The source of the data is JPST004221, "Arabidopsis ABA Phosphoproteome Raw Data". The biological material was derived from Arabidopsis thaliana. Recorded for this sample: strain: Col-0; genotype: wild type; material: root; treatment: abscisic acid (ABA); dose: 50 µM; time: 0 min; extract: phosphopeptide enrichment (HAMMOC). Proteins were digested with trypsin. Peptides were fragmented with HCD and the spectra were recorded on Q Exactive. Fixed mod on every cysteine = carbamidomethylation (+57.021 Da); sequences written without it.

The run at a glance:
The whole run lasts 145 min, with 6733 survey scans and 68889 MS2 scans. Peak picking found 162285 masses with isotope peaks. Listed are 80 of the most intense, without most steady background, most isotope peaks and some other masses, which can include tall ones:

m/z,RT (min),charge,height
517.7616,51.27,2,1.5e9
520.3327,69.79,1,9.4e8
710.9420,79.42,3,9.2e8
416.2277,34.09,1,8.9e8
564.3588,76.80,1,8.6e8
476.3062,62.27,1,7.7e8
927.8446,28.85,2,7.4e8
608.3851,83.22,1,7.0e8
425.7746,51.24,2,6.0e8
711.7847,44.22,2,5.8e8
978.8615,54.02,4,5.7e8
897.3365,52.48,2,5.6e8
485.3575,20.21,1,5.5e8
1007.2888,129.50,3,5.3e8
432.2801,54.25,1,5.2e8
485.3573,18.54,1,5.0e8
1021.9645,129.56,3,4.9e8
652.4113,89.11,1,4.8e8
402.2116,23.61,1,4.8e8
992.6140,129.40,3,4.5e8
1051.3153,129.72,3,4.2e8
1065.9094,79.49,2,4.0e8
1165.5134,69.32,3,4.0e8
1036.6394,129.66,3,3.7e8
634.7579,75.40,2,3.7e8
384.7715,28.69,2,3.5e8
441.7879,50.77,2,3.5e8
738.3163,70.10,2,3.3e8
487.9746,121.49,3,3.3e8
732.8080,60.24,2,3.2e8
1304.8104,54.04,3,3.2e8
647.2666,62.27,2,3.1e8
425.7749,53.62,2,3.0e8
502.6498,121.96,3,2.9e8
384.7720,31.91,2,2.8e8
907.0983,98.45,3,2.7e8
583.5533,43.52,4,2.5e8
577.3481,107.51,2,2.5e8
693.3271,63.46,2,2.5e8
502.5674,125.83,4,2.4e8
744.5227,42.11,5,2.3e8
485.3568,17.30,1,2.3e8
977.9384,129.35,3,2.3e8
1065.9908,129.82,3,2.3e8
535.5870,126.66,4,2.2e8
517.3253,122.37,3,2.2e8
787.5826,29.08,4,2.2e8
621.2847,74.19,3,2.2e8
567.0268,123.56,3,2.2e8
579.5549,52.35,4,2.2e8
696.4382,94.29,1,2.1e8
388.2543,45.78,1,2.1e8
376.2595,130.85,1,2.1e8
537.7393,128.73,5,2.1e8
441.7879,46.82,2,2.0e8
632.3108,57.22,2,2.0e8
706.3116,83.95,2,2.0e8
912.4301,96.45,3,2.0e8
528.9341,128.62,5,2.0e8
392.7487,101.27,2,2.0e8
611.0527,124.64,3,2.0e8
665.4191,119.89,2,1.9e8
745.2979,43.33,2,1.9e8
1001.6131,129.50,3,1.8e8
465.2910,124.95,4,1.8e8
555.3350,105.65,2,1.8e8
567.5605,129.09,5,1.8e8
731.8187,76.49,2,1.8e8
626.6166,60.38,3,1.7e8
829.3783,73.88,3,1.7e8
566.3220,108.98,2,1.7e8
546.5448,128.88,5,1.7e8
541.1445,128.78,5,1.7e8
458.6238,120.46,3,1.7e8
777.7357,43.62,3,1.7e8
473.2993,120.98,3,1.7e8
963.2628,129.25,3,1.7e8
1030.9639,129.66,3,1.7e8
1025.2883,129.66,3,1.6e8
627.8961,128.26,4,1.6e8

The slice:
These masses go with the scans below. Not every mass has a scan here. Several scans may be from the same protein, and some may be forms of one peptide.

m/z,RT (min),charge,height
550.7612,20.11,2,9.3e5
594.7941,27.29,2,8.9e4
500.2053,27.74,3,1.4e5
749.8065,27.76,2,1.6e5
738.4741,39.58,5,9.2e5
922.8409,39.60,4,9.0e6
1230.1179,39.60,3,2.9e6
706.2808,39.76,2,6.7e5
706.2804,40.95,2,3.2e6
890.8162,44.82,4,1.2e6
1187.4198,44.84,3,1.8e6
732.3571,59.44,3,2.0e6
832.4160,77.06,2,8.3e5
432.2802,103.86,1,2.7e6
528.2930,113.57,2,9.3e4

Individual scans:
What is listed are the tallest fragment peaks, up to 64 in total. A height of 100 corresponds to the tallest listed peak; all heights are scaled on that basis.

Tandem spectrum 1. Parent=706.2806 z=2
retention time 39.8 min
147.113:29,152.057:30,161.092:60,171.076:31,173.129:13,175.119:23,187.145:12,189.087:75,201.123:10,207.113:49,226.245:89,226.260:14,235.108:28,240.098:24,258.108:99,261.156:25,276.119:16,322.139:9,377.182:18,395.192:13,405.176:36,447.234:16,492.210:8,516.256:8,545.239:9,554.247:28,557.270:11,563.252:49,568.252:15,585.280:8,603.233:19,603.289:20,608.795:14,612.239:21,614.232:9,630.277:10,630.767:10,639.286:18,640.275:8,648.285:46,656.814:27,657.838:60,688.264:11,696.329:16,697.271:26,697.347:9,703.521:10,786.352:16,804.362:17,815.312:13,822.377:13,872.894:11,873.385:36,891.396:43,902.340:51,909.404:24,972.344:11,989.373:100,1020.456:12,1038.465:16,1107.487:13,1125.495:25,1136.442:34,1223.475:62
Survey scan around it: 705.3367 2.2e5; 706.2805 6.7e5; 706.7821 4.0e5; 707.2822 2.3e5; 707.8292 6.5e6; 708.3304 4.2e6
Annotation: y1 +K (147.11), y2 +N (261.16), y3 +W (447.23), y4 +S[Phospho] (614.23), y6 +NS (815.31), y7 +S (902.34), y8 +S (989.37), y9 +F (1136.44), y10 +S (1223.48), y10^2+ (612.24), b2 +ST (189.09), b3 +S (276.12), y4-H3PO4 (516.26), y5-H3PO4 (603.29), y7-H3PO4 (804.36), y8-H3PO4 (891.40), y8-NH3 (972.34), y9-H3PO4 (1038.47), y10-H3PO4 (1125.50), y10-H3PO4^2+ (563.25), y10-H2O^2+ (603.23), b2-H2O (171.08), b3-H2O (258.11), b4-H2O (405.18), b5-H2O (492.21), a2 (161.09), parent-H2O^2+ (697.27), internal SF-CO (207.11), internal SF (235.11), internal SFS (322.14)
Best hit: STSFSSNSS[Phospho]WNK
Probability correct: 0.98
Close rivals: none found
From: J domain-containing protein (At1g21660, A0A178W8I1)

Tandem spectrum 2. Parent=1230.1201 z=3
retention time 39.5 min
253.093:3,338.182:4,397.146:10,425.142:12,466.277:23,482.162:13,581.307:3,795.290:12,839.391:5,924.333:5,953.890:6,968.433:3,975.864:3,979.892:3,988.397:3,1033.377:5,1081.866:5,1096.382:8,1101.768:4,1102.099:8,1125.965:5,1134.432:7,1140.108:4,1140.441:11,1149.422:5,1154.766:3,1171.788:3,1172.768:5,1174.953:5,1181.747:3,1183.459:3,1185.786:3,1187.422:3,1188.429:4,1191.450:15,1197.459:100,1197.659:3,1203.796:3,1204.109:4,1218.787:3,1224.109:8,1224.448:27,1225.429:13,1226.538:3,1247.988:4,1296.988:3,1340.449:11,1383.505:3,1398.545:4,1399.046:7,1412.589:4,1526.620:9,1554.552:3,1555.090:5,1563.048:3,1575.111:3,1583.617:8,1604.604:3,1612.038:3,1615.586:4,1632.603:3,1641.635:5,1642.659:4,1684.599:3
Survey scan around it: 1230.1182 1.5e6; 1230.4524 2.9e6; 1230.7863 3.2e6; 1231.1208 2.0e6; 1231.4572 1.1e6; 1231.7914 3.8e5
Annotation: y3 +YRK (466.28), y4 +D (581.31), y6 +EE (839.39), y7 +E (968.43), y11 (1412.59), y12 +N (1526.62), y13 +D (1641.64), y15^2+ +HQ (953.89), y18^2+ +FQS[Phospho] (1174.95), y20^2+ +ED (1296.99), y27^2+ (1632.60), y28^3+ +H (1134.43), y29^3+ +D (1172.77), b4 (425.14), b5 +G (482.16), b8 +PTD (795.29), b9 +E (924.33), b11 +GD (1096.38), b12 +E (1225.43), b13 +D (1340.45), b15 +FQ (1615.59), b19^2+ (1081.87), b28^2+ (1612.04), y16-H3PO4^2+ (988.40), y18-H3PO4^2+ (1125.97), y19-H3PO4^2+ (1183.46), y20-H3PO4^2+ (1247.99), y23-H3PO4^2+ (1398.55), y26-H3PO4^2+ (1555.09), y27-H3PO4^2+ (1583.62), b16-H3PO4 (1684.60), b28-H3PO4^2+ (1563.05), a4 (397.15), parent-H3PO4^3+ (1197.46), parent-H2O^3+ (1224.11), parent-NH3^3+ (1224.45), internal DH (253.09), y23-H3PO4^2+ isotope (1399.05)
Best hit: GDDHGPTDEGDEDFQS[Phospho]HQDNGEEEEEEDYRK
Probability correct: 0.99
Close rivals: none found
From: Guanylate-binding family protein (GBPL3, F4KG14)

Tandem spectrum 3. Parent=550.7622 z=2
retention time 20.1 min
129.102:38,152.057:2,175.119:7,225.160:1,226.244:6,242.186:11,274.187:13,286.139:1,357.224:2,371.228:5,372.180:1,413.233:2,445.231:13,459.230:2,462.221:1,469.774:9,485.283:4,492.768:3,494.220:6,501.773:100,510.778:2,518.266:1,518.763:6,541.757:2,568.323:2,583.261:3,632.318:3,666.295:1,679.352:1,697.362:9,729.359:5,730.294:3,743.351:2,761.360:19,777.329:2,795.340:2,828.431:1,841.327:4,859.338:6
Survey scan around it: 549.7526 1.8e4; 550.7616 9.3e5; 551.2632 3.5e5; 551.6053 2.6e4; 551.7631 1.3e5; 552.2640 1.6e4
Annotation: y1 +R (175.12), y2 +V (274.19), y5 +GAT[Phospho] (583.26), y6 +M[Oxidation] (730.29), y7 +E (859.34), y8^2+ +K (494.22), b2 +LK (242.19), b3 +E (371.23), b4 +M[Oxidation] (518.27), y3-H3PO4 (357.22), y5-H3PO4 (485.28), y6-H3PO4 (632.32), y6-CH4SO (666.30), y7-H3PO4 (761.36), y7-CH4SO (795.34), y7-H2O (841.33), y8-H3PO4^2+ (445.23), y8-CH4SO^2+ (462.22), b2-NH3 (225.16), b7-H3PO4 (729.36), b8-H3PO4 (828.43), parent-H3PO4^2+ (501.77), parent-CH4SO^2+ (518.76), parent-H2O^2+ (541.76)
Best hit: LKEM[Oxidation]GAT[Phospho]VR
Probability correct: 0.99
Close rivals: none found
From: Class I glutamine amidotransferase-like superfamily protein (MXA21.22, F4KA45)

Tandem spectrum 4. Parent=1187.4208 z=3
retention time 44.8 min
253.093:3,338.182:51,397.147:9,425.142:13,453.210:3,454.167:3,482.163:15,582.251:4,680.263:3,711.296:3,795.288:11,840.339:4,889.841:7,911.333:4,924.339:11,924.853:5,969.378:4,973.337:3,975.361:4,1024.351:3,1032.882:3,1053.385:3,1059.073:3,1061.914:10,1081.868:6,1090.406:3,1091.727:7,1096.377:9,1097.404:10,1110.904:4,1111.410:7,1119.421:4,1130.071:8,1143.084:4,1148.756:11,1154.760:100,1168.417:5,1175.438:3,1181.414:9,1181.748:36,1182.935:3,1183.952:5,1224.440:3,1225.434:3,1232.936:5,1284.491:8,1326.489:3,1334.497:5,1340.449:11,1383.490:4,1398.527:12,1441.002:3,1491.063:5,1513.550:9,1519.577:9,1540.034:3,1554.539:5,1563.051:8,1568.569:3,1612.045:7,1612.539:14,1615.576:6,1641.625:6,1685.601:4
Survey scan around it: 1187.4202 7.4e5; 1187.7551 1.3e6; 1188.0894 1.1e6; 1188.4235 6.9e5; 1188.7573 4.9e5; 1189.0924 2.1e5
Against scan 2, this peptide measures about 128.10 Da lighter. The peaks in common include scan 2's b8, b9, b11, b12, b13, b15, b19^2+ and b28^2+. Shifted by that mass: scan 2's y3 to 338.18 (y2 here), y4 to 453.21 (y3 here), y6 to 711.30 (y5 here), y7 to 840.34 (y6 here), y11 to 1284.49 (y10 here).
Annotation: y2 +YR (338.18), y3 +D (453.21), y4 +E (582.25), y5 +E (711.30), y6 +E (840.34), y7 +E (969.38), y10 +GEE (1284.49), y11 +N (1398.53), y12 +D (1513.55), y13 +Q (1641.63), y14^2+ +H (889.84), y15^2+ +S[Phospho] (973.34), y17^2+ +FQ (1110.90), y18^2+ +D (1168.42), y19^2+ +E (1232.94), y22^2+ +EGD (1383.49), y23^2+ +D (1441.00), y25^2+ +PT (1540.03), y26^2+ +G (1568.57), y27^3+ +H (1091.73), y28^3+ +D (1130.07), b4 (425.14), b5 +G (482.16), b7 +PT (680.26), b8 +D (795.29), b9 +E (924.34), b11 +GD (1096.38), b12 +E (1225.43), b13 +D (1340.45), b15 +FQ (1615.58), b18^2+ +S[Phospho]HQ (1024.35), b19^2+ +D (1081.87), b27^2+ (1554.54), b28^2+ +D (1612.05), y17-H3PO4^2+ (1061.91), y18-H3PO4^2+ (1119.42), y19-H3PO4^2+ (1183.95), y19-NH3^2+ (1224.44), y22-H3PO4^2+ (1334.50), y25-H3PO4^2+ (1491.06), y26-H3PO4^2+ (1519.58), y28-H2O^2+ (1685.60), b17-H3PO4^2+ (911.33), b18-H3PO4^2+ (975.36), b19-H3PO4^2+ (1032.88), b22-H3PO4^2+ (1182.94), b28-H3PO4^2+ (1563.05), a4 (397.15), a5 (454.17), parent-H3PO4^3+ (1154.76), parent-H2O^3+ (1181.41), parent-NH3^3+ (1181.75), internal DH (253.09), y17^2+ isotope (1111.41), b28^2+ isotope (1612.54)
Best hit: GDDHGPTDEGDEDFQS[Phospho]HQDNGEEEEEEDYR
Probability correct: 0.99
Close rivals: none found
From: Guanylate-binding family protein (GBPL3, F4KG14)

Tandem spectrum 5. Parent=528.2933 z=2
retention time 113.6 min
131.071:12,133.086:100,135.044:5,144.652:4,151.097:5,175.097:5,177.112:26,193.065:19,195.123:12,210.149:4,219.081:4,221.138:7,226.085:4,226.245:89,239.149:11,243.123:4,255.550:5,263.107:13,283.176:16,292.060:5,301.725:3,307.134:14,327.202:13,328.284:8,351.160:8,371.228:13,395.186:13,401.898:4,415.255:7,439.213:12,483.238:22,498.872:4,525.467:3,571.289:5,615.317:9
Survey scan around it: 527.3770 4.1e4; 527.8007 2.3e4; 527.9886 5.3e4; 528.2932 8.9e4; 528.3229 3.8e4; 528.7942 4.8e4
Annotation: none made
Best hit: unknown

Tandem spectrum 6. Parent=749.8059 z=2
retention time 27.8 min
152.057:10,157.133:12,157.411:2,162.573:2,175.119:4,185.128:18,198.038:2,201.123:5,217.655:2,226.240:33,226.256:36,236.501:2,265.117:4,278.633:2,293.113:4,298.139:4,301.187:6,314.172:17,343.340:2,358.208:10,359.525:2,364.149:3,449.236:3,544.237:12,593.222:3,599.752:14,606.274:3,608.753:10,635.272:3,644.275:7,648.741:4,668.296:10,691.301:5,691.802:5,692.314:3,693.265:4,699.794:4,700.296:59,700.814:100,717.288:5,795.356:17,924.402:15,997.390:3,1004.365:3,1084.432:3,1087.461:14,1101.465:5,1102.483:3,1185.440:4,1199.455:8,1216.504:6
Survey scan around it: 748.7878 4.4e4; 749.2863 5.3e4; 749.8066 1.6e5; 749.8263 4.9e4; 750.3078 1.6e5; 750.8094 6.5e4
Annotation: y3 +PGK (301.19), y4 +G (358.21), y10 (1185.44), y10^2+ (593.22), y12^2+ +AE (693.27), b2 +LA (185.13), b3 +E (314.17), b5 +YE (606.27), y8-H3PO4 (795.36), y9-H3PO4 (924.40), y9-H2O (1004.37), y10-H3PO4 (1087.46), y10-H3PO4^2+ (544.24), y11-H3PO4 (1216.50), y11-H3PO4^2+ (608.75), y11-H2O^2+ (648.74), y12-H3PO4^2+ (644.28), a2 (157.13), parent-H3PO4^2+ (700.81), internal EY-CO (265.12), internal EY (293.11), internal AEY (364.15)
Best hit: LAEYEAS[Phospho]CHGPGK
Probability correct: 0.99
Close rivals: none found
From: Guanylate-binding family protein (GBPL3, F4KG14)

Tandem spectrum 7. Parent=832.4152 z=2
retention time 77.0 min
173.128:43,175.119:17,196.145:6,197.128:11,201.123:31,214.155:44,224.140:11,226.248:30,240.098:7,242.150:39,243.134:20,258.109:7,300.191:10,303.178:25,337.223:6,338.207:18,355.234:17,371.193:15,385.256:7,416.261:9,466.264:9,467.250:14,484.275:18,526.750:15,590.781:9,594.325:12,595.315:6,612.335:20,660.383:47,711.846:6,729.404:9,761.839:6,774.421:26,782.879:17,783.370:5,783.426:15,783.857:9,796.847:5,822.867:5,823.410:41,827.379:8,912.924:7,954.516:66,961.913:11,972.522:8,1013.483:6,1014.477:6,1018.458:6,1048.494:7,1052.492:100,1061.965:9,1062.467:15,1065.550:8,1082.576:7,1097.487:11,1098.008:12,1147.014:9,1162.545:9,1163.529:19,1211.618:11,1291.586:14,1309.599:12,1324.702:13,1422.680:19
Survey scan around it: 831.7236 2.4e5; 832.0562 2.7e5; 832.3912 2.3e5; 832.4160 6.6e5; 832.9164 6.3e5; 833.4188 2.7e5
Annotation: y1 +R (175.12), y2 +Q (303.18), y3 +I (416.26), y5 +PF (660.38), y6 +S[Phospho] (827.38), y8 +PQ (1052.49), y8^2+ (526.75), y9^2+ +Q (590.78), y10 +E (1309.60), y11 +L (1422.68), y11^2+ (711.85), b2 +QI (242.15), b3 +L (355.23), b4 +E (484.28), b5 +Q (612.34), y6-H3PO4 (729.40), y8-H3PO4 (954.52), y9-H3PO4 (1082.58), y9-H2O (1162.55), y9-NH3 (1163.53), y10-H3PO4 (1211.62), y10-H2O (1291.59), y11-H3PO4 (1324.70), b2-H2O (224.14), b3-H2O (337.22), b3-NH3 (338.21), b4-H2O (466.26), b4-NH3 (467.25), b5-H2O (594.33), b5-NH3 (595.32), a2 (214.16), parent-H3PO4^2+ (783.43), parent-H2O^2+ (823.41), internal EQ-H2O (240.10), internal LE (243.13), internal EQ (258.11), internal LEQ (371.19)
Best hit: QILEQPQS[Phospho]PFIQR
Probability correct: 0.99
Close rivals: none found
From: RAB6-interacting golgin (At2g27740, Q9ZUX5)

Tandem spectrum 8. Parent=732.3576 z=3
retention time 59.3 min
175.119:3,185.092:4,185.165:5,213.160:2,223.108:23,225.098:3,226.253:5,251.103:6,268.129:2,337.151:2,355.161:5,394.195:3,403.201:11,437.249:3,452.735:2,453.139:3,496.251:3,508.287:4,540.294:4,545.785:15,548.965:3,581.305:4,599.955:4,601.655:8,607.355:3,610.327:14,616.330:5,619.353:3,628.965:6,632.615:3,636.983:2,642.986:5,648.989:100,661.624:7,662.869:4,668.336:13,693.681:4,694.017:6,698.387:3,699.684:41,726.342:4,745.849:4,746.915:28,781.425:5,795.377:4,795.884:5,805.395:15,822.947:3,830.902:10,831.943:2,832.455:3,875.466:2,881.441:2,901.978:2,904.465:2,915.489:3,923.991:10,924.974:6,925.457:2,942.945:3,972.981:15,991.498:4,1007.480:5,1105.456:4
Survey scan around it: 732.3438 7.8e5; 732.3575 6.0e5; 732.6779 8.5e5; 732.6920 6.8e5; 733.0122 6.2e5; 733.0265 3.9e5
Annotation: y1 +R (175.12), y12^2+ (619.35), y13^2+ +S (662.87), y14^2+ +A (698.39), y15^2+ +P (746.92), y19^2+ (972.98), y19^3+ (648.99), b2 +SY (251.10), y16-H3PO4^2+ (781.43), y17-H3PO4^2+ (831.94), y18-H3PO4^2+ (875.47), y19-H3PO4^2+ (923.99), a2 (223.11), internal PSTS[Phospho] (453.14)
Best hit: SYPSTS[Phospho]PASSSAVTGPPRPIR
Probability correct: 0.90
Close rivals: none found
From: Guanylate-binding family protein (GBPL3, F4KG14)

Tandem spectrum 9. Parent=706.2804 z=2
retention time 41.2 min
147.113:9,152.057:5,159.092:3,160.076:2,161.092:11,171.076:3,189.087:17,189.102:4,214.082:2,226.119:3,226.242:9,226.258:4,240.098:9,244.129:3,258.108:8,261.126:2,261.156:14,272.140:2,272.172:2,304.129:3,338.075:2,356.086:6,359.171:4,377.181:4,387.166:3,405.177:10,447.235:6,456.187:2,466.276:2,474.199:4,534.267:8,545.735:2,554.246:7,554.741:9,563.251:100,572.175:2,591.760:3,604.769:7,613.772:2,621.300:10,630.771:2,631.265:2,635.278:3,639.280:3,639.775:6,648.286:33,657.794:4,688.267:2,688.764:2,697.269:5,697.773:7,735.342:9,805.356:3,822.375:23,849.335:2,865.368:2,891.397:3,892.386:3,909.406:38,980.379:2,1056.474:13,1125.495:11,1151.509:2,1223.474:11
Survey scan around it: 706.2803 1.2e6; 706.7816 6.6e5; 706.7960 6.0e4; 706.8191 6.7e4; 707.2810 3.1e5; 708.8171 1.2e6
Same precursor as scan 1. A modification may sit on another residue here, which would move the fragments between the two sites. The peaks in common include that scan's b2, y1, y2, y3 and y10.
Annotation: y1 +K (147.11), y2 +N (261.16), y3 +W (447.24), y4 +S (534.27), y5 +S (621.30), y6 +N (735.34), y7 +S (822.38), y8 +S (909.41), y9 +F (1056.47), y10 +S[Phospho] (1223.47), b2 +ST (189.09), b3 +S[Phospho] (356.09), y2-NH3 (244.13), y6-H2O^2+ (359.17), y7-NH3 (805.36), y8-H2O (891.40), y8-NH3 (892.39), y10-H3PO4 (1125.50), y10-H3PO4^2+ (563.25), y11-H3PO4^2+ (613.77), b2-H2O (171.08), b3-H3PO4 (258.11), b3-H2O (338.08), b4-H3PO4 (405.18), b5-H2O (572.18), a2 (161.09), parent-H2O^2+ (697.27), parent-NH3^2+ (697.77), W immonium (159.09)
Best hit: STS[Phospho]FSSNSSWNK
Probability correct: 0.99
Close rivals: none found
From: J domain-containing protein (At1g21660, A0A178W8I1)

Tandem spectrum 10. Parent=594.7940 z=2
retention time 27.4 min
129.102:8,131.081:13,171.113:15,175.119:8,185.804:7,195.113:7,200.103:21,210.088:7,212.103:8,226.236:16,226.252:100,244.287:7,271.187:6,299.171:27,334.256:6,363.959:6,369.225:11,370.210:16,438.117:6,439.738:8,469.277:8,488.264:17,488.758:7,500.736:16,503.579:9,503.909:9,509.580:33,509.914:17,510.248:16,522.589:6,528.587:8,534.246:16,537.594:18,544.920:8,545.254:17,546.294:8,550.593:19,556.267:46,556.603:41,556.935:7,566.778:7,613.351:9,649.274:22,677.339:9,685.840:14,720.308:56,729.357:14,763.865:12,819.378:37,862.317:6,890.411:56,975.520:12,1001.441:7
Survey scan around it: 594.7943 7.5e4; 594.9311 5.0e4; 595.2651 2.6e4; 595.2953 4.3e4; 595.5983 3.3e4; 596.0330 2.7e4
Annotation: y1 +R (175.12), y4 +MNN (534.25), y5 +D (649.27), y6 +A (720.31), y7 +V (819.38), y8 +A (890.41), y10^2+ +AQ (545.25), b2 +VA (171.11), b3 +Q (299.17), b4 +A (370.21), b5 +V (469.28), y9-NH3 (1001.44), y9-H2O^2+ (500.74)
Best hit: VAQAVADMNNR
Probability correct: 0.99
Close rivals: none found
From: J domain-containing protein (At1g21660, A0A178W8I1)

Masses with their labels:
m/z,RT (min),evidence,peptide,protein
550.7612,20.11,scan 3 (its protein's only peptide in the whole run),LKEM[Oxidation]GAT[Phospho]VR,MXA21.22 (rests on one peptide)
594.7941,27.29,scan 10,VAQAVADMNNR,J domain-containing protein (A0A178W8I1)
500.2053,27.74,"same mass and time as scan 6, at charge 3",LAEYEAS[Phospho]CHGPGK,GBPL3
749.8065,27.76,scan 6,LAEYEAS[Phospho]CHGPGK,GBPL3
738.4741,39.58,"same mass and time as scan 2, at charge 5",GDDHGPTDEGDEDFQS[Phospho]HQDNGEEEEEEDYRK,GBPL3
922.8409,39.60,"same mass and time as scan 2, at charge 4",GDDHGPTDEGDEDFQS[Phospho]HQDNGEEEEEEDYRK,GBPL3
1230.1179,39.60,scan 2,GDDHGPTDEGDEDFQS[Phospho]HQDNGEEEEEEDYRK,GBPL3
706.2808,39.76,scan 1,STSFSSNSS[Phospho]WNK,J domain-containing protein (A0A178W8I1)
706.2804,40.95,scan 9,STS[Phospho]FSSNSSWNK,J domain-containing protein (A0A178W8I1)
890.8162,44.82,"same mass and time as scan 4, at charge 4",GDDHGPTDEGDEDFQS[Phospho]HQDNGEEEEEEDYR,GBPL3
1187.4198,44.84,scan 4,GDDHGPTDEGDEDFQS[Phospho]HQDNGEEEEEEDYR,GBPL3
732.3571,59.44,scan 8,SYPSTS[Phospho]PASSSAVTGPPRPIR,GBPL3
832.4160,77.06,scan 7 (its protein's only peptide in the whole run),QILEQPQS[Phospho]PFIQR,RAB6-interacting golgin (Q9ZUX5) (rests on one peptide)
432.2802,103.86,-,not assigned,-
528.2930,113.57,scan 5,not assigned,-

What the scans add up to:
- Scans 1, 9 and 10: 2 peptides of J domain-containing protein (At1g21660, A0A178W8I1). These scans cover residues 49-60 and 400-410 of its 523 residues.
- Scans 2, 4, 6 and 8: 4 peptides of Guanylate-binding family protein (GBPL3, F4KG14). These scans cover residues 23-43, 469-481 and 993-1023 of its 1082 residues.